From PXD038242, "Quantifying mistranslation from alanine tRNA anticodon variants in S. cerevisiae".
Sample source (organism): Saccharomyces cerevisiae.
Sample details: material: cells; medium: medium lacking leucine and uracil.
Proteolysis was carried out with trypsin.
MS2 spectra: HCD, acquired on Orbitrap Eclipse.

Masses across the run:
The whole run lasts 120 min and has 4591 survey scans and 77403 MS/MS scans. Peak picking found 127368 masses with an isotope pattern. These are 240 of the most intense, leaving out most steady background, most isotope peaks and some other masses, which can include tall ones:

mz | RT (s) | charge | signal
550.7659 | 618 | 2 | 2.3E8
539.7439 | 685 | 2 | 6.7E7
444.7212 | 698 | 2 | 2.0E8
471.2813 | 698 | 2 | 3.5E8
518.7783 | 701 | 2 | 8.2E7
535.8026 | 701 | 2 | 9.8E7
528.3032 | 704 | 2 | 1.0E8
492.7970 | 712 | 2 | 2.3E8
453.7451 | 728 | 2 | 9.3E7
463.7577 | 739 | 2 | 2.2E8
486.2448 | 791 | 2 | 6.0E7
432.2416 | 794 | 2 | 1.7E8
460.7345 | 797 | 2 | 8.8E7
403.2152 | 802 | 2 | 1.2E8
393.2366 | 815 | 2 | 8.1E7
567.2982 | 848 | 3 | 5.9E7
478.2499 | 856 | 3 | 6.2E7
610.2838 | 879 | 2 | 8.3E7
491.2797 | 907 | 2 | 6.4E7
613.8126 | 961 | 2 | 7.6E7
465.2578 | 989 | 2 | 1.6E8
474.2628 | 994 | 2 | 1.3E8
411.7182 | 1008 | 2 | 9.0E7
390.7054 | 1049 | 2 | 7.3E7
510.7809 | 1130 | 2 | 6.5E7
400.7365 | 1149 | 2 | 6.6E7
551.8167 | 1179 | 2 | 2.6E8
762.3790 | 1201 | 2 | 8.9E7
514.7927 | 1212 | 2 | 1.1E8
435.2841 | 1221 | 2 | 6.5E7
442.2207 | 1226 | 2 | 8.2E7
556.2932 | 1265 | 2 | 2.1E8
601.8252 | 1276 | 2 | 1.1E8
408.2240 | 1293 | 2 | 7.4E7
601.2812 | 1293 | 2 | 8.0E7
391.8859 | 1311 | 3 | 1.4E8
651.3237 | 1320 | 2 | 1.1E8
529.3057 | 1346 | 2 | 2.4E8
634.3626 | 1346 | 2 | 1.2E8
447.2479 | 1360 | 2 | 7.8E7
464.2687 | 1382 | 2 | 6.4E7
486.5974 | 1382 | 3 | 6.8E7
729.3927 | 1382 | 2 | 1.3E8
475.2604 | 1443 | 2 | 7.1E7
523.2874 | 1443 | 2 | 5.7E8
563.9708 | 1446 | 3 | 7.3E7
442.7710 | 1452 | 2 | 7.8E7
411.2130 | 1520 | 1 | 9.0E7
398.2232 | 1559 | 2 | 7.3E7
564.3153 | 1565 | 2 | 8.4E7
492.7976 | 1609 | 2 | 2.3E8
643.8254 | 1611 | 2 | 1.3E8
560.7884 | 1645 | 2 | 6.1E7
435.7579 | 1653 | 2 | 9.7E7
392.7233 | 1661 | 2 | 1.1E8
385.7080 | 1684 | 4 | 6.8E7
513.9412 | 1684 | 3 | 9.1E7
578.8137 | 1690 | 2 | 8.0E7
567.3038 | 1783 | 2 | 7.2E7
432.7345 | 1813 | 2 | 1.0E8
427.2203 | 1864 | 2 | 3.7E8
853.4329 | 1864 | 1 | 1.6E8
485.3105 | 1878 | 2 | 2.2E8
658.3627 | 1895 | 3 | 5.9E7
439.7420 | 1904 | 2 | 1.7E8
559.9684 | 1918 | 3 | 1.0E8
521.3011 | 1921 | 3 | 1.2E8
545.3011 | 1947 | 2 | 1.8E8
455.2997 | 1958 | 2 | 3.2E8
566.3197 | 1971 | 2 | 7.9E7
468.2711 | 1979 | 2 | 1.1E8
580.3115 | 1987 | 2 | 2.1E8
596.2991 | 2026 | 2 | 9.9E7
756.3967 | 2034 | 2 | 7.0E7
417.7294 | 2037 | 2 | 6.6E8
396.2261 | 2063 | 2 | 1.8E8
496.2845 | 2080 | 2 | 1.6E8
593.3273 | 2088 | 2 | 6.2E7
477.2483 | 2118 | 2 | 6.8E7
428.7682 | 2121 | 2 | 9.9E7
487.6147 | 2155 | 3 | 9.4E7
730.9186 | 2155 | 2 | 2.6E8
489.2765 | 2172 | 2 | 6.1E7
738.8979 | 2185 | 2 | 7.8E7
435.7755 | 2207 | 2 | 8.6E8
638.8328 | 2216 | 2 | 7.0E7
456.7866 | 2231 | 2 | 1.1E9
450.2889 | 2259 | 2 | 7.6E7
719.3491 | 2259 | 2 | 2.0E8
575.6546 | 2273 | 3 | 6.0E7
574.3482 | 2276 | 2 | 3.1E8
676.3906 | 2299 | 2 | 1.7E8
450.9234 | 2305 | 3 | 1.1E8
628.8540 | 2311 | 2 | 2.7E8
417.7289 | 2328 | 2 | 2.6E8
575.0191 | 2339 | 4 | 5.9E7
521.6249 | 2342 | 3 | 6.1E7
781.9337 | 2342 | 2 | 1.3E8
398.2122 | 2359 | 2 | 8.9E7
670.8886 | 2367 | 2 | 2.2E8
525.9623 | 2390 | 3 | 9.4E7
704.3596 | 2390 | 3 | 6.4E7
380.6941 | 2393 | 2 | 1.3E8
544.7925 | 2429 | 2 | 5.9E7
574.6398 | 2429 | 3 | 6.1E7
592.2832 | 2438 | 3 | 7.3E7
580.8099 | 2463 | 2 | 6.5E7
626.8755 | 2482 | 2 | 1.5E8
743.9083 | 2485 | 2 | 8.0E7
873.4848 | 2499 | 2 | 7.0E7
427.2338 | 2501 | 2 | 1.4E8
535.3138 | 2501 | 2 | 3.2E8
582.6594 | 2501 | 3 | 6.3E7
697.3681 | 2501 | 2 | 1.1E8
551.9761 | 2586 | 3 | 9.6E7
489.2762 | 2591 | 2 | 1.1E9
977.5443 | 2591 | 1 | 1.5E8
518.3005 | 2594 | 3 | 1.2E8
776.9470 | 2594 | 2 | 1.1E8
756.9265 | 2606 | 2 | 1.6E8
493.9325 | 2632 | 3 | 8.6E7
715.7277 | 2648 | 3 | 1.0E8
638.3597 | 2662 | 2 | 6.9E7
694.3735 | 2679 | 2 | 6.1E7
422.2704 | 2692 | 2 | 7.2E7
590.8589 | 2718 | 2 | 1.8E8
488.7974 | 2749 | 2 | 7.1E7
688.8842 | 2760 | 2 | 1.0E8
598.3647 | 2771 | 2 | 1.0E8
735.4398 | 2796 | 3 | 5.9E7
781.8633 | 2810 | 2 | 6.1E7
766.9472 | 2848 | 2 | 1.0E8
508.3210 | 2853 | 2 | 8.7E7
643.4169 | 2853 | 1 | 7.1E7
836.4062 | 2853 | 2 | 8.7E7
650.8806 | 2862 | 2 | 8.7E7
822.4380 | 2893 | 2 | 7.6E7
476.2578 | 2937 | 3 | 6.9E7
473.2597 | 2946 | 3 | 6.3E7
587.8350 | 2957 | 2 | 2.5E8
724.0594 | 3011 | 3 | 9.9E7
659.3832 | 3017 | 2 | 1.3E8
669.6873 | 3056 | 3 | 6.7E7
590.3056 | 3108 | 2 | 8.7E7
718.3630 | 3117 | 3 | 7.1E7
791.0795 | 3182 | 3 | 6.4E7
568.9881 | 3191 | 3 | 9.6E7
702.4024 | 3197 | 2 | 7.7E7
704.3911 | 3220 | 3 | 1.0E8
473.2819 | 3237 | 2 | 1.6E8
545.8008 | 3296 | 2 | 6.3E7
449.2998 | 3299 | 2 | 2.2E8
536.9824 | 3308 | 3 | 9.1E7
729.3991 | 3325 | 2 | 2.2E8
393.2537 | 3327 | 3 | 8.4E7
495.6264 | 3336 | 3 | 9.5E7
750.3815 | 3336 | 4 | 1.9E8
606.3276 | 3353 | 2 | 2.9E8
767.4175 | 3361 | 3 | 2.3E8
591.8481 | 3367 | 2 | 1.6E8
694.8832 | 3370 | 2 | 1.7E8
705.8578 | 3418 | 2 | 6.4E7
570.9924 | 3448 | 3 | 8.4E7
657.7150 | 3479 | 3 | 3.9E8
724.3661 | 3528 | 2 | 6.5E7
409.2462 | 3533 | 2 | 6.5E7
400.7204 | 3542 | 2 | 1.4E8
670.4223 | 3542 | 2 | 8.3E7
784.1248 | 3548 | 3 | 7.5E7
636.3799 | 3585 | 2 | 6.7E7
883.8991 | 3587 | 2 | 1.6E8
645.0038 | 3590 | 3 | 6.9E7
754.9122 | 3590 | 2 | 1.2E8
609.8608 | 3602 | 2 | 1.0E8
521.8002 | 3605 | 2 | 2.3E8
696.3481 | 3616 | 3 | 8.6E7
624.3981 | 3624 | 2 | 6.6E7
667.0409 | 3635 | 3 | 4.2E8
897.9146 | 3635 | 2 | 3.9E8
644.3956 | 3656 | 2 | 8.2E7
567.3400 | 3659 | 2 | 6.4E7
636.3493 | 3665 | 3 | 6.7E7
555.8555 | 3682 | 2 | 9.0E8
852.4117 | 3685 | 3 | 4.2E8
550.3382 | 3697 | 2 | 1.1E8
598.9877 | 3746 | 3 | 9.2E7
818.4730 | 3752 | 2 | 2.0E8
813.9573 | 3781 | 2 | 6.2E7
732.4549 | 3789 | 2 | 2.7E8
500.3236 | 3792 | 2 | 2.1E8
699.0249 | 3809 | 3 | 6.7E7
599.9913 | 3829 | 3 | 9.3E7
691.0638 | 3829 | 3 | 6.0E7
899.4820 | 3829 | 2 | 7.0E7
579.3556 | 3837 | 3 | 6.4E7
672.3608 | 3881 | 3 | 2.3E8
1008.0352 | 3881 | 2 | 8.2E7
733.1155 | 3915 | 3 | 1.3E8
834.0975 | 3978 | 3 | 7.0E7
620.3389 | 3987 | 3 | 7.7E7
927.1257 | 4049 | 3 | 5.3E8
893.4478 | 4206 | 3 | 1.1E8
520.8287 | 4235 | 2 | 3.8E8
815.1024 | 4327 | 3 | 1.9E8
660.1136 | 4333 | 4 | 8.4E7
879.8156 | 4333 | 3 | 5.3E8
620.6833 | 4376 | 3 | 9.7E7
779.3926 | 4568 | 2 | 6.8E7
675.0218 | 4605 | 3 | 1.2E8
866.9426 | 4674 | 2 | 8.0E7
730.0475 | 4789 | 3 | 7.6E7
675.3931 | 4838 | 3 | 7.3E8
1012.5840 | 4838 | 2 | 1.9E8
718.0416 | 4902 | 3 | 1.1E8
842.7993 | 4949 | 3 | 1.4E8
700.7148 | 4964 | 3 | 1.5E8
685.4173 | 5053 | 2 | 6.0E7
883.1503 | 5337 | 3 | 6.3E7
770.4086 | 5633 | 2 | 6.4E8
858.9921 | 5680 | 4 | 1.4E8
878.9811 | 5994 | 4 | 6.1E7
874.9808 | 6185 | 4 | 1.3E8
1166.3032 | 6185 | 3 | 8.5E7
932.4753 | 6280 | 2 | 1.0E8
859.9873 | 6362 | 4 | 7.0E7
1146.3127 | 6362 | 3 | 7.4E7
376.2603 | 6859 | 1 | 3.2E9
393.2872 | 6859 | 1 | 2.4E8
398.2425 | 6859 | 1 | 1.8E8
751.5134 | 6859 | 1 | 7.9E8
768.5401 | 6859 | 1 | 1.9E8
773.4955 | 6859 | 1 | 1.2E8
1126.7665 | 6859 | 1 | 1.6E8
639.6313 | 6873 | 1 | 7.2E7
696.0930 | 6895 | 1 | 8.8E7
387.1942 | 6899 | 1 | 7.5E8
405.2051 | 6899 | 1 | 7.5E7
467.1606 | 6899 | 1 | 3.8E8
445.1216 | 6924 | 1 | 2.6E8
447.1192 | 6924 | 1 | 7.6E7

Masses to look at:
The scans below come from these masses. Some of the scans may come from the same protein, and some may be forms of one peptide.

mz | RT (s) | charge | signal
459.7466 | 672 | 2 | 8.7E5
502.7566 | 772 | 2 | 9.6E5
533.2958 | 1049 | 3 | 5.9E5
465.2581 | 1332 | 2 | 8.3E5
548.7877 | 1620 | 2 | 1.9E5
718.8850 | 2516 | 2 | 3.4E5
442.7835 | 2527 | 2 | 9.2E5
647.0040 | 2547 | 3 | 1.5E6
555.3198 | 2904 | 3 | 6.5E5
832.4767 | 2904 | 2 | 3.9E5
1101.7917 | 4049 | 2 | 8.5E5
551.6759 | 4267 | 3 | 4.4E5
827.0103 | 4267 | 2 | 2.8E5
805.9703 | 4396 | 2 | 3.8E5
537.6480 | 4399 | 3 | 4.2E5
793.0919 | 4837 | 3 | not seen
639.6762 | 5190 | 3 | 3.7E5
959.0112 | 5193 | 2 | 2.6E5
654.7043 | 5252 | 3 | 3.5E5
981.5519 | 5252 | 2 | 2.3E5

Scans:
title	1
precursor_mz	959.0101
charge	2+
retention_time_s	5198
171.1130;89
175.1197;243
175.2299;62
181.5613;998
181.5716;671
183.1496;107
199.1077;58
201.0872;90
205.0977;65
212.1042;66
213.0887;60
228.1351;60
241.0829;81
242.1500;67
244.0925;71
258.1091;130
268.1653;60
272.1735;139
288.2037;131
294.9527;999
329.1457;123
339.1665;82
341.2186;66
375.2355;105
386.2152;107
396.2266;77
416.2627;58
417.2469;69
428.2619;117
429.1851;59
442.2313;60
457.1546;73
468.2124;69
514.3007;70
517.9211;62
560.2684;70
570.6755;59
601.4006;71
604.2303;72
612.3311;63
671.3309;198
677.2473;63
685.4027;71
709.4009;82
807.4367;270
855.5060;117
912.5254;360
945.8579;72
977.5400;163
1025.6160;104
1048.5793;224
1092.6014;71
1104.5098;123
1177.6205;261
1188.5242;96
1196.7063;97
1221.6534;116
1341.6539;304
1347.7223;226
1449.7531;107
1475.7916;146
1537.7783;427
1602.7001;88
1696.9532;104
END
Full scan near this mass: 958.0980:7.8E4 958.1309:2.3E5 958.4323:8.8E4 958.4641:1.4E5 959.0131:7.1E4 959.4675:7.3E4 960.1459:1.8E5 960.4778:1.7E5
Possible peptides:
#1 AGEALQK[Acetyl]EAK[Acetyl]GFLDSLR (prob. 0.90)
Source protein: Reduced viability upon starvation protein 161 (RVS161, P25343)
Annotated peaks: 175.1197 y1, 258.1091 b3, 288.2037 y2, 329.1457 b4, 375.2355 y3, 442.2313 b5, 807.4367 y7, 977.5400 y8, 1048.5793 y9, 1177.6205 y10, 1347.7223 y11, 1475.7916 y12

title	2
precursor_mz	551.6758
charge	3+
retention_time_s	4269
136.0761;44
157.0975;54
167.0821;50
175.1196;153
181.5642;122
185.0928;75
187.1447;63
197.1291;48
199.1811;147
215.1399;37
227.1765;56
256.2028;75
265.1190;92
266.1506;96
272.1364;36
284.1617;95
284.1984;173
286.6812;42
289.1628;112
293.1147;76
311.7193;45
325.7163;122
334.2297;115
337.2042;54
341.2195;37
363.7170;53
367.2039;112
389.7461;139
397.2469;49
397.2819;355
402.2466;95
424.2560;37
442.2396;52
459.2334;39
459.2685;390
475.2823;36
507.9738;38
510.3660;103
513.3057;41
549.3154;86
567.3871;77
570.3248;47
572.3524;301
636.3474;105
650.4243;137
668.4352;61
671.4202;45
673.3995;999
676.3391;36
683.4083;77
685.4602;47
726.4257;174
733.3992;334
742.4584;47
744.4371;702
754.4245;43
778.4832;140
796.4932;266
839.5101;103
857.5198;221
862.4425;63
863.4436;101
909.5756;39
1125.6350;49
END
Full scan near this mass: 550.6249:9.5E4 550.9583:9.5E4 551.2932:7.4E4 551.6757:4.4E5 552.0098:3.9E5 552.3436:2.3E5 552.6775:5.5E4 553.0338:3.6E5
Possible peptides:
#1 ILK[Acetyl]LGTQLATLK[Acetyl]NR (prob. 0.90)
Source protein: Nucleoporin NUP57 (NUP57, P48837)
Annotated peaks: 175.1196 y1, 187.1447 TL-CO internal, 197.1291 TL-H2O internal, 199.1811 a2, 215.1399 TL internal, 227.1765 b2, 272.1364 y2-NH3, 284.1984 b5++, 286.6812 y4++, 289.1628 y2, 325.7163 b6-H2O++, 337.2042 y5++, 341.2195 K[Acetyl]LG internal, 363.7170 y6-H2O++, 389.7461 b7-H2O++, 397.2819 b3, 442.2396 y3-NH3, 459.2685 y3, 510.3660 b4, 567.3871 b5, 572.3524 y4, 650.4243 b6-H2O, 668.4352 b6, 673.3995 y5, 726.4257 y6-H2O, 744.4371 y6, 778.4832 b7-H2O, 796.4932 b7, 839.5101 y7-H2O, 857.5198 y7, 909.5756 b8, 1125.6350 y10-H2O

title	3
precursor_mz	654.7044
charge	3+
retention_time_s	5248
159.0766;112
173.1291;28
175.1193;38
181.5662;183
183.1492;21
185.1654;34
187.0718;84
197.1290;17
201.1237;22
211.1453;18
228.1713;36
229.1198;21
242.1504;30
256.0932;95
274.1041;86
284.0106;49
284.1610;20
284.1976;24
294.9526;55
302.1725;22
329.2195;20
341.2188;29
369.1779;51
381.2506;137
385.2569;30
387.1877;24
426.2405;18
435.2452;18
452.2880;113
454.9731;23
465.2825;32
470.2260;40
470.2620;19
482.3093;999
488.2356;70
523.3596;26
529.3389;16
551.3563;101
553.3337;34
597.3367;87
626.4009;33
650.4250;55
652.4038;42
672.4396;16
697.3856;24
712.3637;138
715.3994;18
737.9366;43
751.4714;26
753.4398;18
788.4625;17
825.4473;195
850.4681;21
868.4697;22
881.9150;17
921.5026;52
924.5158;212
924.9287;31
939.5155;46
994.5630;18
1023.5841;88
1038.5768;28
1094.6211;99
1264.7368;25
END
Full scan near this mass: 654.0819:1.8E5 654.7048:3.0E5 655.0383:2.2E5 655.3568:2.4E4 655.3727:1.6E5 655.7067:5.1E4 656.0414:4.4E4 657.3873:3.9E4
Possible peptides:
#1 DASLTPLK[Acetyl]AVVIDDPPLR (prob. 0.99)
Source protein: Actin-related protein 5 (ARP5, P53946)
Annotated peaks: 159.0766 a2, 173.1291 SL-CO internal, 175.1193 y1, 183.1492 PL-CO internal, 187.0718 b2, 201.1237 SL internal, 211.1453 PL internal, 229.1198 ID internal, 242.1504 K[Acetyl]A internal, 256.0932 b3-H2O, 274.1041 b3, 284.1610 SLT-H2O internal, 284.1976 LK[Acetyl] internal, 302.1725 SLT internal, 341.2188 K[Acetyl]AV internal, 369.1779 b4-H2O, 381.2506 PLK[Acetyl] internal, 385.2569 y3, 387.1877 b4, 452.2880 PLK[Acetyl]A internal, 465.2825 y4-NH3, 470.2260 b5-H2O, 470.2620 b9++, 482.3093 y4, 488.2356 b5, 551.3563 PLK[Acetyl]AV internal, 597.3367 y5, 650.4250 PLK[Acetyl]AVV internal, 712.3637 y6, 737.9366 y13++, 788.4625 y14++, 825.4473 y7, 850.4681 b8-H2O, 921.5026 b9-H2O, 924.5158 y8, 939.5155 b9, 1023.5841 y9, 1038.5768 b10, 1094.6211 y10, 1264.7368 y11

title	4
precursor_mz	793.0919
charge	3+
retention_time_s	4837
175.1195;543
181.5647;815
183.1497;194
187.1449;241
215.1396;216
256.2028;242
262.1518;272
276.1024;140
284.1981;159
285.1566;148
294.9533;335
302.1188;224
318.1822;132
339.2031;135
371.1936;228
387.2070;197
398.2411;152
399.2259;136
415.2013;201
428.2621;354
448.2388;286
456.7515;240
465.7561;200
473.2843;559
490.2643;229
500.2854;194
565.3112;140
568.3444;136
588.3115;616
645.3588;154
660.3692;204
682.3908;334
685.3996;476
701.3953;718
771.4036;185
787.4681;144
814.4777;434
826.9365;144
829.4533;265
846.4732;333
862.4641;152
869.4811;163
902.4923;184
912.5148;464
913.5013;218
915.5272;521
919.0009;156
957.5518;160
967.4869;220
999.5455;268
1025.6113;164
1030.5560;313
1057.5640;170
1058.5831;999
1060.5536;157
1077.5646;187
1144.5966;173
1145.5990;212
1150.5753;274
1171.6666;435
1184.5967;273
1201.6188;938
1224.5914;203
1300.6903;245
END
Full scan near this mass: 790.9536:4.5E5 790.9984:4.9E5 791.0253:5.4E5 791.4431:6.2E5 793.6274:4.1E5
Possible peptides:
#1 K[Acetyl]LNK[Acetyl]NFTFVGNDTLLDQAVR (prob. 0.90)
Source protein: Actin-related protein 5 (ARP5, P53946)
Annotated peaks: 175.1195 y1, 187.1449 TL-CO internal, 215.1396 TL internal, 256.2028 a2, 284.1981 b2, 285.1566 NK[Acetyl] internal, 398.2411 b3, 399.2259 y7-NH3++, 456.7515 b7-H2O++, 465.7561 b7++, 473.2843 y4, 568.3444 b4, 588.3115 y5, 682.3908 b5, 701.3953 y6, 814.4777 y7, 829.4533 b6, 915.5272 y8, 1030.5560 y9, 1060.5536 b8-NH3, 1077.5646 b8, 1144.5966 y10, 1145.5990 y10 iso1, 1184.5967 y11-NH3, 1201.6188 y11, 1300.6903 y12

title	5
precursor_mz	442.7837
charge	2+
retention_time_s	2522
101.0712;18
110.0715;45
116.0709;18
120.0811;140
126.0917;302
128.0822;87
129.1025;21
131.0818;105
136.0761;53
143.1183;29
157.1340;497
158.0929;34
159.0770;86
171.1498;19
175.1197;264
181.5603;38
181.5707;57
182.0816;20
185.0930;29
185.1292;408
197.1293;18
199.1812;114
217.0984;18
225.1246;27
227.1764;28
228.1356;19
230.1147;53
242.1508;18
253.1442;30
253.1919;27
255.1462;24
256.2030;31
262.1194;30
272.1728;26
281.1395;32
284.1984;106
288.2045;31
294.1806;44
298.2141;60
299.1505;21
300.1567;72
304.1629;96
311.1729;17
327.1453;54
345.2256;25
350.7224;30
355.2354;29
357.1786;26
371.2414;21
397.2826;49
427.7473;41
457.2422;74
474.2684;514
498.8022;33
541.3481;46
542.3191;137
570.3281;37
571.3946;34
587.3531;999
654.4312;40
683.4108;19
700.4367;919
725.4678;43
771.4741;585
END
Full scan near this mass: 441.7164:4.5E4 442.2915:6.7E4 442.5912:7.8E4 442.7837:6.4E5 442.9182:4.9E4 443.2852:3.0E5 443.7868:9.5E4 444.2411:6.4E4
Possible peptides:
#1 LAILK[Acetyl]ER (prob. 0.60)
#2 IALLK[Acetyl]ER (prob. 0.35)
Source protein: Nucleoporin NUP57 (NUP57, P48837) (or a close relative)
Annotated peaks (first sequence): 126.0917 imm(K(ac)-NH3), 143.1183 imm(K(ac)), 157.1340 a2, 158.0929 y1-NH3, 175.1197 y1, 185.1292 b2, 199.1812 IL-CO internal, 227.1764 IL internal, 256.2030 LK[Acetyl]-CO internal, 284.1984 LK[Acetyl] internal, 294.1806 y4++, 298.2141 b3, 300.1567 K[Acetyl]E internal, 304.1629 y2, 350.7224 y5++, 397.2826 ILK[Acetyl] internal, 457.2422 y3-NH3, 474.2684 y3, 570.3281 y4-NH3, 587.3531 y4, 683.4108 y5-NH3, 700.4367 y5, 771.4741 y6

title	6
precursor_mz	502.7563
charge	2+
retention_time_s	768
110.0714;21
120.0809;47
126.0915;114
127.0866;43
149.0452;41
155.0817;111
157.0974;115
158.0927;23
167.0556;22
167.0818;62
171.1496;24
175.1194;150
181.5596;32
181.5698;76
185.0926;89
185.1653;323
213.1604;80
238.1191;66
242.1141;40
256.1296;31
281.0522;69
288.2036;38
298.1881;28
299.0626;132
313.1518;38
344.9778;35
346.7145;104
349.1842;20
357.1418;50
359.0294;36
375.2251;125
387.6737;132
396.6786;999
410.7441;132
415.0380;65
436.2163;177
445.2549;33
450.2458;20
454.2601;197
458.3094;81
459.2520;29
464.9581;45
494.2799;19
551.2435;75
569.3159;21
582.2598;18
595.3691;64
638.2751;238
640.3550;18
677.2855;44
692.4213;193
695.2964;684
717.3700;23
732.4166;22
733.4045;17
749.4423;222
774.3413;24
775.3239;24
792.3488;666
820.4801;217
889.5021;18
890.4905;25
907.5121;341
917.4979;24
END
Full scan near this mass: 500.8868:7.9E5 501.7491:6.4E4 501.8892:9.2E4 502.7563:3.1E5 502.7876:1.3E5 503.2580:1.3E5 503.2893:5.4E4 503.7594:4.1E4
Possible peptides:
#1 LVPGSDSSSR (prob. 0.99)
Source protein: Repressible alkaline phosphatase (PHO8, P11491)
Annotated peaks: 127.0866 PG-CO internal, 155.0817 PG internal, 158.0927 y1-NH3, 175.1194 y1, 185.1653 a2, 213.1604 b2, 242.1141 PGS internal, 349.1842 y3, 357.1418 PGSD internal, 387.6737 y8-H2O++, 396.6786 y8++, 436.2163 y4, 551.2435 y5, 638.2751 y6, 677.2855 y7-H2O, 695.2964 y7, 774.3413 y8-H2O, 775.3239 y8-NH3, 792.3488 y8

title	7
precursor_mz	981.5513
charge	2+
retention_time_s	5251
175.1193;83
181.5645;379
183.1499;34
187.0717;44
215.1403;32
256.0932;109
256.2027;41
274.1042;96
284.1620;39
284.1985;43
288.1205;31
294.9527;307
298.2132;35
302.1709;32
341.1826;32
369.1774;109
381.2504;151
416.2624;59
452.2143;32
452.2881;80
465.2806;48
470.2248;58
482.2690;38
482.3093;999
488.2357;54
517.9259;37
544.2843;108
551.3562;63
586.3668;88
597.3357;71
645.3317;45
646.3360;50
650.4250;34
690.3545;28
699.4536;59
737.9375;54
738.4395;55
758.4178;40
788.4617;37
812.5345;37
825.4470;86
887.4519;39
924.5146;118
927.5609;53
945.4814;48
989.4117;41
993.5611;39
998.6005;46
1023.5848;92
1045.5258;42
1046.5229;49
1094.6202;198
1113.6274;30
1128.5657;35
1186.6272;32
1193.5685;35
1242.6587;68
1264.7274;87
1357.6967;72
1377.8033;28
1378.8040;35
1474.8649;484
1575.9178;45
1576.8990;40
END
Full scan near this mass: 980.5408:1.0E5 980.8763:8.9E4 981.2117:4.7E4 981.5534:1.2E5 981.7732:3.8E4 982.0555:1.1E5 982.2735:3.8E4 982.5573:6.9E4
Same neutral mass as scan 3, at another charge and at about the same time. Shared peaks include scan 3's y5, y7, y8, y9, y10, y11, y13++ and y14++.
Possible peptides:
#1 DASLTPLK[Acetyl]AVVIDDPPLR (prob. 0.99)
Source protein: Actin-related protein 5 (ARP5, P53946)
Annotated peaks: 175.1193 y1, 187.0717 b2, 215.1403 LT internal, 256.0932 b3-H2O, 256.2027 LK[Acetyl]-CO internal, 274.1042 b3, 284.1620 SLT-H2O internal, 284.1985 LK[Acetyl] internal, 302.1709 SLT internal, 369.1774 b4-H2O, 381.2504 PLK[Acetyl] internal, 452.2881 PLK[Acetyl]A internal, 465.2806 y4-NH3, 470.2248 b5-H2O, 482.3093 y4, 488.2357 b5, 551.3562 PLK[Acetyl]AV internal, 597.3357 y5, 650.4250 PLK[Acetyl]AVV internal, 737.9375 y13++, 738.4395 y13++ iso1, 788.4617 y14++, 825.4470 y7, 924.5146 y8, 1023.5848 y9, 1094.6202 y10, 1264.7274 y11, 1377.8033 y12, 1378.8040 y12 iso1, 1474.8649 y13, 1575.9178 y14

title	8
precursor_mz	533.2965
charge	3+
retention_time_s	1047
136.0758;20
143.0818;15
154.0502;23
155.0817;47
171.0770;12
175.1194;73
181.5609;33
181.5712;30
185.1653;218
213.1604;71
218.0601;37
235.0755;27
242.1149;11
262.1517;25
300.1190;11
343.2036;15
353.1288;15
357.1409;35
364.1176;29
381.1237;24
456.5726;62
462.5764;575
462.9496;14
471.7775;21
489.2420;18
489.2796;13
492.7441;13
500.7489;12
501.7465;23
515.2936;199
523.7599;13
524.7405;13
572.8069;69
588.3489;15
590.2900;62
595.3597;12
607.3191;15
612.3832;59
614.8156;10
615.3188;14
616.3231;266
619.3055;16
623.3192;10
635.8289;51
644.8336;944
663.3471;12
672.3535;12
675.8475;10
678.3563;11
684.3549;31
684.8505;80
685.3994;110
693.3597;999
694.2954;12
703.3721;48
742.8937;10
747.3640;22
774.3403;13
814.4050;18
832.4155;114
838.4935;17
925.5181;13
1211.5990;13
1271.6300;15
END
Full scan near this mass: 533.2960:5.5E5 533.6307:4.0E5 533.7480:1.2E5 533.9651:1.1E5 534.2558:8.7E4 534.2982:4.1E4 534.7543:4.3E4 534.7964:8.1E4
Relative to scan 6, this peptide measures about 593.37 Da heavier. Recurring here: that scan's b2 and y1. Shifted by that mass, divided by the ion's charge: that scan's y8++ to 693.3597 (y12++ here).
Possible peptides:
#1 LVPGSDSSSRPK[Acetyl]K[Acetyl]R (prob. 0.90)
Source protein: Repressible alkaline phosphatase (PHO8, P11491)
Annotated peaks: 155.0817 PG internal, 175.1194 y1, 185.1653 a2, 213.1604 b2, 242.1149 PGS internal, 357.1409 PGSD internal, 462.5764 y12+++, 471.7775 y7++, 515.2936 y8++, 572.8069 y9++, 595.3597 y4-NH3, 607.3191 y10-H2O++, 612.3832 y4, 616.3231 y10++, 635.8289 y11-H2O++, 644.8336 y11++, 684.3549 y12-H2O++, 684.8505 y12-NH3++, 693.3597 y12++, 703.3721 b13-H2O++, 742.8937 y13++, 838.4935 y6-NH3, 925.5181 y7-NH3, 1271.6300 y11-NH3

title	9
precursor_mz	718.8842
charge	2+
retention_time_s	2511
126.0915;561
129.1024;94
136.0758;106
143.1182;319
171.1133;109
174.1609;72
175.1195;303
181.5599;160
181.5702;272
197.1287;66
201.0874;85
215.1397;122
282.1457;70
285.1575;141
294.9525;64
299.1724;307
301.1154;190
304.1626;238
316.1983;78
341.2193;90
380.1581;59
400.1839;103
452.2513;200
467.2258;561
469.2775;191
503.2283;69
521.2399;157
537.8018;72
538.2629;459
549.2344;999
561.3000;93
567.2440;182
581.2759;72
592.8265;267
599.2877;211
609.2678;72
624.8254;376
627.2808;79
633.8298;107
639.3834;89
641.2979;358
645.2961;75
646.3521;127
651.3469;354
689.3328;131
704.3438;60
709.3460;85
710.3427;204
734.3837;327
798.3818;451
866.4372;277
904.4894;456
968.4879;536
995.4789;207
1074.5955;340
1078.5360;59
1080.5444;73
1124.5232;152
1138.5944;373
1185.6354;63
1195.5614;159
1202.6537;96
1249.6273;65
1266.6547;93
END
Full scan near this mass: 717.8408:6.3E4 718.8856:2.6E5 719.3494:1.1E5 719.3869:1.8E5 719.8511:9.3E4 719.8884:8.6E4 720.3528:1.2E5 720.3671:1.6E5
Possible peptides:
#1 QM[Oxidation]QVIK[Acetyl]IFSER (prob. 0.40)
Source protein: J protein JJJ2 (JJJ2, P46997), if the peptide is right
Annotated peaks: 126.0915 imm(K(ac)-NH3), 143.1182 imm(K(ac)), 175.1195 y1, 304.1626 y2, 503.2283 b4, 521.2399 y4-NH3, 538.2629 y4, 599.2877 b5-NH3, 651.3469 y5

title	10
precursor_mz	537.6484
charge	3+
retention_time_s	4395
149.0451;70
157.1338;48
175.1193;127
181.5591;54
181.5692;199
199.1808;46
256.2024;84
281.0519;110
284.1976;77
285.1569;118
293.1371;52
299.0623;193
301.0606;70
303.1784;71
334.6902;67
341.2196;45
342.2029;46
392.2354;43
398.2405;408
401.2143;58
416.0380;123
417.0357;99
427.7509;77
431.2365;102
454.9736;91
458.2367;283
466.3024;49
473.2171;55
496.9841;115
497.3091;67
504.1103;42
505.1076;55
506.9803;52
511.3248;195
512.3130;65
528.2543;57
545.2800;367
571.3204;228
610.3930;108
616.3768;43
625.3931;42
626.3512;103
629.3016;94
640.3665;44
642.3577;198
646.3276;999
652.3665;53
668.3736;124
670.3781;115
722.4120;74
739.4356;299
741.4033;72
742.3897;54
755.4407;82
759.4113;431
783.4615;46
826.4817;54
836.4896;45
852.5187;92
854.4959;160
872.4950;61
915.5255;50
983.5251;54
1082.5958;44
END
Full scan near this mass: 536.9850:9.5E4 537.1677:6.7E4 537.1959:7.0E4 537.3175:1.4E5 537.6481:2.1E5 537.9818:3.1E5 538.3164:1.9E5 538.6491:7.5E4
Possible peptides:
#1 INK[Acetyl]IVEILTNQQR (prob. 0.90)
#2 [Acetyl]-INKIVEILTNQQR (prob. 0.05)
Source protein: Nucleoporin NUP57 (NUP57, P48837)
Annotated peaks (first sequence): 175.1193 y1, 256.2024 K[Acetyl]I-CO internal, 284.1976 K[Acetyl]I internal, 285.1569 NK[Acetyl] internal, 303.1784 y2, 342.2029 IVE internal, 398.2405 b3, 427.7509 y7-H2O++, 431.2365 y3, 497.3091 NK[Acetyl]IV internal, 511.3248 b4, 528.2543 y4-NH3, 545.2800 y4, 610.3930 b5, 629.3016 y5-NH3, 646.3276 y5, 722.4120 b6-NH3, 739.4356 b6, 741.4033 y6-H2O, 742.3897 y6-NH3, 759.4113 y6, 852.5187 b7, 872.4950 y7, 983.5251 y8-H2O, 1082.5958 y9-H2O

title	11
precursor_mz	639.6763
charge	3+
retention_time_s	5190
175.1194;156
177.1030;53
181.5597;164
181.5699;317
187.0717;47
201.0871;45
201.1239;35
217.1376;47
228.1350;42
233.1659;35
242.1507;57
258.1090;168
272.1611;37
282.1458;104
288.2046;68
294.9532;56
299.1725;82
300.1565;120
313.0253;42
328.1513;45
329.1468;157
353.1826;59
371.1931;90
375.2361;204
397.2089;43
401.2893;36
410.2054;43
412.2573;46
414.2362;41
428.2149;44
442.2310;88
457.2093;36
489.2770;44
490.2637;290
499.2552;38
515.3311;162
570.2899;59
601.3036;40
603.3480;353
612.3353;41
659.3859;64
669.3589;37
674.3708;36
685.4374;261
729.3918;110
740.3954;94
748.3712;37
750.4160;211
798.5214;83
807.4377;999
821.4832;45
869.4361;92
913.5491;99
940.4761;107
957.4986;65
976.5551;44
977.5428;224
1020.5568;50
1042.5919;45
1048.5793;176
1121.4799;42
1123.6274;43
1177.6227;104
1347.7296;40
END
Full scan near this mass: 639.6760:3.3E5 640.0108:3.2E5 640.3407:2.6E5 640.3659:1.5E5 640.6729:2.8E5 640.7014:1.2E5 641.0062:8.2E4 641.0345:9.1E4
Same neutral mass as scan 1, in a different charge state and at about the same time. Recurring here: scan 1's y1, y2, y3, y7, y8, y9, y10 and y11.
Possible peptides:
#1 AGEALQK[Acetyl]EAK[Acetyl]GFLDSLR (prob. 0.90)
Source protein: Reduced viability upon starvation protein 161 (RVS161, P25343)
Annotated peaks: 175.1194 y1, 187.0717 GE internal, 201.0871 EA internal, 201.1239 SL internal, 228.1350 K[Acetyl]G internal, 242.1507 LQ internal, 258.1090 b3, 272.1611 K[Acetyl]E-CO internal, 282.1458 K[Acetyl]E-H2O internal, 288.2046 y2, 299.1725 QK[Acetyl] internal, 300.1565 K[Acetyl]E internal, 329.1468 b4, 353.1826 K[Acetyl]EA-H2O internal, 371.1931 K[Acetyl]EA internal, 375.2361 y3, 410.2054 QK[Acetyl]E-H2O internal, 412.2573 LQK[Acetyl] internal, 414.2362 a5, 428.2149 QK[Acetyl]E internal, 442.2310 b5, 489.2770 y8++, 490.2637 y4, 499.2552 QK[Acetyl]EA internal, 570.2899 b6, 603.3480 y5, 674.3708 y11++, 729.3918 y12-H2O++, 740.3954 b7, 750.4160 y6, 807.4377 y7, 869.4361 b8, 940.4761 b9, 977.5428 y8, 1048.5793 y9, 1177.6227 y10, 1347.7296 y11

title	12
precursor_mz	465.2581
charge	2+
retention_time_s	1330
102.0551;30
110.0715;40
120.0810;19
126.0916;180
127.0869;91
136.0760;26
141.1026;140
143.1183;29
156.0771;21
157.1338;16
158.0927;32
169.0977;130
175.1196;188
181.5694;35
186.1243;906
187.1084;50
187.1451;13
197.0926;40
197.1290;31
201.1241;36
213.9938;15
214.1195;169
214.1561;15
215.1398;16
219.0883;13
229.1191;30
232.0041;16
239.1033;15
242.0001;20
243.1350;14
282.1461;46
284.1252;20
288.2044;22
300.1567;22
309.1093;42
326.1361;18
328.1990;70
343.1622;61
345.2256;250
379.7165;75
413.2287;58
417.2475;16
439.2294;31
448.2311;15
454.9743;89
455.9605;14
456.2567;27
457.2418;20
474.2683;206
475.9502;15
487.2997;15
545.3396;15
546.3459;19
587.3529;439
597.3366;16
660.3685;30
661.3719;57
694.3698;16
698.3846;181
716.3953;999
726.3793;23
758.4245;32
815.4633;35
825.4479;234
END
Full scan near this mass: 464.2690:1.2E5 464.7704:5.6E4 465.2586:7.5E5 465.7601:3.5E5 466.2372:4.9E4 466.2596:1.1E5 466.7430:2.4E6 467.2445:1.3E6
Possible peptides:
#1 NVEIEK[Acetyl]R (prob. 0.99)
Source protein: Nucleoporin NUP57 (NUP57, P48837)
Annotated peaks: 102.0551 imm(E), 126.0916 imm(K(ac)-NH3), 143.1183 imm(K(ac)), 158.0927 y1-NH3, 175.1196 y1, 186.1243 a2, 197.0926 b2-NH3, 201.1241 VE-CO internal, 214.1195 b2, 215.1398 EI-CO internal, 229.1191 VE internal, 243.1350 EI internal, 282.1461 EK[Acetyl]-H2O internal, 300.1567 EK[Acetyl] internal, 326.1361 b3-NH3, 328.1990 y2-NH3, 343.1622 b3, 345.2256 y2, 456.2567 p-H2O++, 457.2418 y3-NH3, 474.2683 y3, 587.3529 y4, 698.3846 y5-H2O, 716.3953 y5, 815.4633 y6

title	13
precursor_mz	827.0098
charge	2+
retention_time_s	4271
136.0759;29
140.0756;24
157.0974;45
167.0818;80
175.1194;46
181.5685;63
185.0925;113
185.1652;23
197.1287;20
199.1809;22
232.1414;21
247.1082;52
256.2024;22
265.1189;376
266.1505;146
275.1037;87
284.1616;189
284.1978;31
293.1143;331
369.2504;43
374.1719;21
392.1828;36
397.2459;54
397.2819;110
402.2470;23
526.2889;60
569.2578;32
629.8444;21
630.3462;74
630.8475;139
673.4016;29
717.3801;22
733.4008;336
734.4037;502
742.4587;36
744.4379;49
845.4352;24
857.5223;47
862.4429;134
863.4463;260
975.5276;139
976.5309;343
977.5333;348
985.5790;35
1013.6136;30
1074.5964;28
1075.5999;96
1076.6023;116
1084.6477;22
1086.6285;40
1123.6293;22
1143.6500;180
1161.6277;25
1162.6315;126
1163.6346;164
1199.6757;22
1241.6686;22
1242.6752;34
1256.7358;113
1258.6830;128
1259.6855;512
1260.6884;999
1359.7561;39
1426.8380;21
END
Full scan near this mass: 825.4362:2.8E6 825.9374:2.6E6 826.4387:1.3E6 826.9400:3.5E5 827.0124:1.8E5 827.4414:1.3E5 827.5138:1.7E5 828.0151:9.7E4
Possible peptides:
#1 ILK[Acetyl]LGTQLATLK[Acetyl]NR (prob. 0.40)
Source protein: Nucleoporin NUP57 (NUP57, P48837), if the peptide is right
Annotated peaks: 175.1194 y1, 199.1809 a2, 397.2819 b3, 673.4016 y5, 744.4379 y6, 857.5223 y7, 985.5790 y8, 1086.6285 y9, 1143.6500 y10, 1256.7358 y11, 1426.8380 y12

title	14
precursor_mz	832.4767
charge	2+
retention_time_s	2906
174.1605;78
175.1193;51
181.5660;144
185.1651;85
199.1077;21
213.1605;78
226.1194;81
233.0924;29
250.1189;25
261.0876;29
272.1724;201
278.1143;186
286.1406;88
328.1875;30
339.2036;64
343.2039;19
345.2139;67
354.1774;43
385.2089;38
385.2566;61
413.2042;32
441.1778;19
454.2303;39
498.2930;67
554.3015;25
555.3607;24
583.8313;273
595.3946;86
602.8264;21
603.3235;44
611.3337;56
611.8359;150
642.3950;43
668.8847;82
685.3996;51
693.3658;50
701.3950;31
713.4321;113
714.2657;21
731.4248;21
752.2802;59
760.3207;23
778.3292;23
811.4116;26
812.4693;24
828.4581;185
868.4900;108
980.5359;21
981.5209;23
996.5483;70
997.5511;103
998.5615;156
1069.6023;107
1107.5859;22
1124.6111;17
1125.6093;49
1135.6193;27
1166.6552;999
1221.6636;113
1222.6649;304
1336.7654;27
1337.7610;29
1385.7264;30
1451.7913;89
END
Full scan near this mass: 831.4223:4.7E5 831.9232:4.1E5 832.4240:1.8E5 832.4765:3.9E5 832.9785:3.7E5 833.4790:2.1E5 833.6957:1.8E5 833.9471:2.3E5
Possible peptides:
#1 LVDK[Acetyl]PAK[Acetyl]DASK[Acetyl]LPR (prob. 0.90)
Source protein: Reduced viability upon starvation protein 161 (RVS161, P25343)
Annotated peaks: 175.1193 y1, 185.1651 a2, 213.1605 b2, 272.1724 y2, 286.1406 DK[Acetyl] internal, 328.1875 b3, 339.2036 K[Acetyl]PA internal, 385.2089 VDK[Acetyl] internal, 385.2566 y3, 454.2303 DK[Acetyl]PA internal, 498.2930 b4, 555.3607 y4, 583.8313 y10++, 642.3950 y5, 668.8847 y11++, 713.4321 y6, 828.4581 y7, 998.5615 y8, 1069.6023 y9, 1166.6552 y10, 1336.7654 y11, 1337.7610 y11 iso1, 1451.7913 y12

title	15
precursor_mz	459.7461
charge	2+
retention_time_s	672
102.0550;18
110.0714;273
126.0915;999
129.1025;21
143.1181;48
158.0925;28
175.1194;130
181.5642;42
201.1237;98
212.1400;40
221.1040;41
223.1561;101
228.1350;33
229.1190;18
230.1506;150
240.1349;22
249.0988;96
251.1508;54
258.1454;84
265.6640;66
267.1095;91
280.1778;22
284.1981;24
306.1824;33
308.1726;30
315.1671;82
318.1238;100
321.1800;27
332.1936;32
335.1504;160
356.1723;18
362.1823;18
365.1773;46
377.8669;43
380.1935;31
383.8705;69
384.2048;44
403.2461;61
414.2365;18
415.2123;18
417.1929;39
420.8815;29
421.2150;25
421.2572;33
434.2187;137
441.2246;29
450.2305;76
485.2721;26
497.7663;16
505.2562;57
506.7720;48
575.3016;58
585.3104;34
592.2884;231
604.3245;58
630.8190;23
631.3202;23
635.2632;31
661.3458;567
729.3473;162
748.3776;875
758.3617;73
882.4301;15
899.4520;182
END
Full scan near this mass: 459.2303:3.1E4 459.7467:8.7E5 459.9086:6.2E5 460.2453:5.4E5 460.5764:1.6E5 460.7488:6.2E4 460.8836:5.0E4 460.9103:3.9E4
Possible peptides:
#1 K[Acetyl]SGK[Acetyl]VC[Carbamidomethyl]R (prob. 0.90)
Source protein: Pyridoxal 5'-phosphate synthase subunit SNZ1 (SNZ1, Q03148)
Annotated peaks: 126.0915 imm(K(ac)-NH3), 143.1181 a1, 158.0925 y1-NH3, 175.1194 y1, 228.1350 GK[Acetyl] internal, 230.1506 a2, 240.1349 b2-H2O, 258.1454 b2, 315.1671 b3, 318.1238 y2-NH3, 335.1504 y2, 414.2365 SGK[Acetyl]V internal, 417.1929 y3-NH3, 434.2187 y3, 485.2721 b4, 604.3245 y4, 661.3458 y5, 748.3776 y6

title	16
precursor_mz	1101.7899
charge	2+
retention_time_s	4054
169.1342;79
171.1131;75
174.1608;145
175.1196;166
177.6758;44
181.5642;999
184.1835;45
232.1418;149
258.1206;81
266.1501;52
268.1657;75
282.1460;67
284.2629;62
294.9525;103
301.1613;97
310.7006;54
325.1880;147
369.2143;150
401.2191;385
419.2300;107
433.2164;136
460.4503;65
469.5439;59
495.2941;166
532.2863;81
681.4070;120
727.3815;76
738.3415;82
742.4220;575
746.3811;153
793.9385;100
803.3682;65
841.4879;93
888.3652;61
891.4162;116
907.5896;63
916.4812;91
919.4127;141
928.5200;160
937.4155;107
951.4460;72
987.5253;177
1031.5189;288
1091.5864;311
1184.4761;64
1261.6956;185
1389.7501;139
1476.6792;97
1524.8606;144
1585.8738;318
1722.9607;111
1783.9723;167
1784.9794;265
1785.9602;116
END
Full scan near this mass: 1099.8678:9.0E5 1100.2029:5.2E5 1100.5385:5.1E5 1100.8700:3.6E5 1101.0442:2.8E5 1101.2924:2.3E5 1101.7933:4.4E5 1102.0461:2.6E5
Possible peptides: not identified

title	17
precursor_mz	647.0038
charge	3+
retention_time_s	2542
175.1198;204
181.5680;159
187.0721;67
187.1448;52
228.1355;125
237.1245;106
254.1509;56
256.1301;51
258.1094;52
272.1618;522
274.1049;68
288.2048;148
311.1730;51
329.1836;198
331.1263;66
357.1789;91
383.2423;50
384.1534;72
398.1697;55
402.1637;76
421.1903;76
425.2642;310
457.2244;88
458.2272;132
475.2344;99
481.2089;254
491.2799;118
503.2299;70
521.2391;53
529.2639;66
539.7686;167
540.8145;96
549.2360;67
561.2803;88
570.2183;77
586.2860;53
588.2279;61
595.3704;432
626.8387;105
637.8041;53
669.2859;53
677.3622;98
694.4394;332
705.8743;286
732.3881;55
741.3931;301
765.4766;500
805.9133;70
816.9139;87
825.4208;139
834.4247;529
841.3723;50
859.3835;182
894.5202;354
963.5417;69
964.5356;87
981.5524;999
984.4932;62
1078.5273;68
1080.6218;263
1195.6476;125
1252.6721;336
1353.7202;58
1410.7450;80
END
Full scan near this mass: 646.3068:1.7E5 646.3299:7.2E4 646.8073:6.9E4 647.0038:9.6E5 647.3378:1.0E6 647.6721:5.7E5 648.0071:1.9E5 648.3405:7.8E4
Possible peptides:
#1 TK[Acetyl]GEAGTGDVSEAVK[Acetyl]HIR (prob. 0.85)
Source protein: Pyridoxal 5'-phosphate synthase subunit SNZ1 (SNZ1, Q03148)
Annotated peaks: 175.1198 y1, 187.0721 GE internal, 228.1355 K[Acetyl]G internal, 254.1509 b2-H2O, 256.1301 b5-H2O++, 258.1094 GEA internal, 272.1618 b2, 274.1049 TGD internal, 288.2048 y2, 311.1730 b3-H2O, 329.1836 b3, 331.1263 GTGD internal, 357.1789 K[Acetyl]GE internal, 383.2423 y6++, 421.1903 b9-H2O++, 425.2642 y3, 458.2272 b4, 491.2799 y8++, 529.2639 b5, 540.8145 y9++, 586.2860 b6, 595.3704 y4, 626.8387 y11++, 677.3622 y12++, 694.4394 y5, 705.8743 y13++, 732.3881 y14-H2O++, 741.3931 y14++, 765.4766 y6, 805.9133 y15++, 825.4208 y16-H2O++, 834.4247 y16++, 841.3723 b9-H2O, 859.3835 b9, 894.5202 y7, 963.5417 y8-H2O, 981.5524 y8, 1080.6218 y9, 1195.6476 y10, 1252.6721 y11, 1353.7202 y12, 1410.7450 y13

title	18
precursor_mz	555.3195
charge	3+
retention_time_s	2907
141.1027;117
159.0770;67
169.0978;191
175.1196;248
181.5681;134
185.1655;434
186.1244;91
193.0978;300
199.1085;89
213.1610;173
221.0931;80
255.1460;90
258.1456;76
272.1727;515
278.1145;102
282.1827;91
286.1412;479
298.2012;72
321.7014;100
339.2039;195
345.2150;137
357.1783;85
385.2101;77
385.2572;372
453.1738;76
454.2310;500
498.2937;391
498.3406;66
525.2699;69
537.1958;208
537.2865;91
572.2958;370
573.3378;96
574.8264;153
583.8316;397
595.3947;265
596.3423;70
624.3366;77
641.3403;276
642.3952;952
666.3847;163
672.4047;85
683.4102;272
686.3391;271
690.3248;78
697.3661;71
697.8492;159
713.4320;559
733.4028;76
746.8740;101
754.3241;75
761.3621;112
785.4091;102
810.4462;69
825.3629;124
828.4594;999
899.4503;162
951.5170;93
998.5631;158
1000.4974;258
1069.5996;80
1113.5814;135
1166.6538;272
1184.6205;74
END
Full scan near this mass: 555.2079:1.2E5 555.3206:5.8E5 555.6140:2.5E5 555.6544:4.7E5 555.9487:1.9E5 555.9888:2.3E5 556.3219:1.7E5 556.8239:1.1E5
Same neutral mass as scan 14, at another charge and at about the same time. Shared peaks include that scan's y3, y5, y6, y7, y8, y9, y10 and y10++.
Possible peptides:
#1 LVDK[Acetyl]PAK[Acetyl]DASK[Acetyl]LPR (prob. 0.90)
Source protein: Reduced viability upon starvation protein 161 (RVS161, P25343)
Annotated peaks: 141.1027 PA-CO internal, 159.0770 AS internal, 169.0978 PA internal, 175.1196 y1, 185.1655 a2, 213.1610 b2, 255.1460 y2-NH3, 258.1456 SK[Acetyl] internal, 272.1727 y2, 286.1412 DK[Acetyl] internal, 321.7014 y5++, 339.2039 K[Acetyl]PA internal, 357.1783 AK[Acetyl]D internal, 385.2101 VDK[Acetyl] internal, 385.2572 y3, 454.2310 DK[Acetyl]PA internal, 498.2937 b4, 525.2699 PAK[Acetyl]DA internal, 574.8264 y10-H2O++, 583.8316 y10++, 642.3952 y5, 666.3847 b6, 713.4320 y6, 810.4462 y7-H2O, 828.4594 y7, 951.5170 b8, 998.5631 y8, 1069.5996 y9, 1166.6538 y10

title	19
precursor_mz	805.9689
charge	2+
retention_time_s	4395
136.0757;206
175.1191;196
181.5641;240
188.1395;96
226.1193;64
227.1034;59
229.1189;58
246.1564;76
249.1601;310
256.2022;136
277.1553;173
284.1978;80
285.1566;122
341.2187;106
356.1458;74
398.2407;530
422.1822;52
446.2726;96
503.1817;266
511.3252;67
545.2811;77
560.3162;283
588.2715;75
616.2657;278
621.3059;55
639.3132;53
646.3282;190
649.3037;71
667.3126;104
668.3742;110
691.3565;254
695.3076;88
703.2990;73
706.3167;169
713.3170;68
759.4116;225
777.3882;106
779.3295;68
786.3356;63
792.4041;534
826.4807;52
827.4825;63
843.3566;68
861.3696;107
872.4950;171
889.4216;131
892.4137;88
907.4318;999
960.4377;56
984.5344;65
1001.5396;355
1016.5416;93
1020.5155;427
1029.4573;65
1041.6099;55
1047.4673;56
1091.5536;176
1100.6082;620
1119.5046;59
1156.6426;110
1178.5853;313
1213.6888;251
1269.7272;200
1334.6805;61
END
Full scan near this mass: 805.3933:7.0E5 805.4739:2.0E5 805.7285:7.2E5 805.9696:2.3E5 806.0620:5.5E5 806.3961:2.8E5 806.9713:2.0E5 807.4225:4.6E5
Same neutral mass as scan 10, at another charge and at about the same time. Recurring here: that scan's b3, b4, y1, y4, y5, y6 and y7.
Possible peptides:
#1 INK[Acetyl]IVEILTNQQR (prob. 0.98)
Source protein: Nucleoporin NUP57 (NUP57, P48837)
Annotated peaks: 175.1191 y1, 398.2407 b3, 511.3252 b4, 545.2811 y4, 646.3282 y5, 759.4116 y6, 872.4950 y7, 1001.5396 y8, 1100.6082 y9, 1213.6888 y10

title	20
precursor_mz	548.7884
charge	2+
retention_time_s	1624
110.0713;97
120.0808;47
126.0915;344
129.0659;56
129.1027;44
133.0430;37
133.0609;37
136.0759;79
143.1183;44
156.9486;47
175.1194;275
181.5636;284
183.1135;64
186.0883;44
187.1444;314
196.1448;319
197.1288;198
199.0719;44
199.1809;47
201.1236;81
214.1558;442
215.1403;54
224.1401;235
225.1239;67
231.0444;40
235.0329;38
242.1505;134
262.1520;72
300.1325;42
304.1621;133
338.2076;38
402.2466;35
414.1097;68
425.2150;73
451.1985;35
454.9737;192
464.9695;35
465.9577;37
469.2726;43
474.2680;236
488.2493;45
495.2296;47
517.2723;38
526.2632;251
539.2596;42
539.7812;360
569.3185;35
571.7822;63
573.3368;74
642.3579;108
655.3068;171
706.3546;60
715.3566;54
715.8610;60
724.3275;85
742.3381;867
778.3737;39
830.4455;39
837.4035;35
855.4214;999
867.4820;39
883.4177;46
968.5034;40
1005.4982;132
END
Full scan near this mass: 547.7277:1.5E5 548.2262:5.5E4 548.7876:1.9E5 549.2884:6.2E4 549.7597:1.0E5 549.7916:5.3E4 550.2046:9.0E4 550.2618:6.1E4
Possible peptides:
#1 QIISETYSR (prob. 0.99)
Source protein: CCR4-associated factor 4 (CAF4, P36130)
Annotated peaks: 136.0759 imm(Y), 175.1194 y1, 183.1135 IS-H2O internal, 201.1236 IS internal, 214.1558 a2, 224.1401 b2-H2O, 225.1239 b2-NH3, 242.1505 b2, 262.1520 y2, 338.2076 b3-NH3, 425.2150 y3, 526.2632 y4, 539.7812 p-H2O++, 655.3068 y5, 724.3275 y6-H2O, 742.3381 y6, 855.4214 y7, 968.5034 y8

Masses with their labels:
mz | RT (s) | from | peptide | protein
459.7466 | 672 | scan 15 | K[Acetyl]SGK[Acetyl]VC[Carbamidomethyl]R | SNZ1
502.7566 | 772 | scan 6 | LVPGSDSSSR | PHO8
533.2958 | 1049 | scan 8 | LVPGSDSSSRPK[Acetyl]K[Acetyl]R | PHO8
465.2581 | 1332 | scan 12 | NVEIEK[Acetyl]R | NUP57
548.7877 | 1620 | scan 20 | QIISETYSR | CAF4
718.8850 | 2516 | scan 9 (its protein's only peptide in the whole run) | QM[Oxidation]QVIK[Acetyl]IFSER (only a guess) | JJJ2, if the peptide is right (rests on one peptide)
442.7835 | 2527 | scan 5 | LAILK[Acetyl]ER (I or L uncertain) | NUP57 (or a close relative)
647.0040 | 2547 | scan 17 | TK[Acetyl]GEAGTGDVSEAVK[Acetyl]HIR | SNZ1
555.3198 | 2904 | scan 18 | LVDK[Acetyl]PAK[Acetyl]DASK[Acetyl]LPR | RVS161
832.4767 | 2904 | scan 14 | LVDK[Acetyl]PAK[Acetyl]DASK[Acetyl]LPR | RVS161
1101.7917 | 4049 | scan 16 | unknown | -
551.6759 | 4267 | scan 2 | ILK[Acetyl]LGTQLATLK[Acetyl]NR | NUP57
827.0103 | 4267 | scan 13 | ILK[Acetyl]LGTQLATLK[Acetyl]NR (only a guess) | NUP57, if the peptide is right
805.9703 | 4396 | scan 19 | INK[Acetyl]IVEILTNQQR | NUP57
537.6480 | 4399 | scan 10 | INK[Acetyl]IVEILTNQQR (site uncertain) | NUP57
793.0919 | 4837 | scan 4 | K[Acetyl]LNK[Acetyl]NFTFVGNDTLLDQAVR | ARP5
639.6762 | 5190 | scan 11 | AGEALQK[Acetyl]EAK[Acetyl]GFLDSLR | RVS161
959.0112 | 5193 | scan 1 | AGEALQK[Acetyl]EAK[Acetyl]GFLDSLR | RVS161
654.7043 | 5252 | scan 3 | DASLTPLK[Acetyl]AVVIDDPPLR | ARP5
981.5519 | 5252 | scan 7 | DASLTPLK[Acetyl]AVVIDDPPLR | ARP5

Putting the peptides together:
- Scans 1, 11, 14 and 18: 2 peptides of Reduced viability upon starvation protein 161 (RVS161, P25343). These scans cover residues 43-59 and 154-167 of its 265 residues.
- Scans 2, 5, 10, 12 and 19: 4 peptides of Nucleoporin NUP57 (NUP57, P48837). These scans cover residues 405-425, 463-469 and 506-518 of its 541 residues. 1 of the peptides could also come from a close relative. Scan 13 may belong here too.
- Scans 3, 4 and 7: 2 peptides of Actin-related protein 5 (ARP5, P53946). These scans cover residues 5-22 and 74-93 of its 755 residues.
- Scans 6 and 8: 2 peptides of Repressible alkaline phosphatase (PHO8, P11491). These scans cover residues 13-26 of its 566 residues.
- Scans 15 and 17: 2 peptides of Pyridoxal 5'-phosphate synthase subunit SNZ1 (SNZ1, Q03148). These scans cover residues 53-59 and 147-164 of its 297 residues.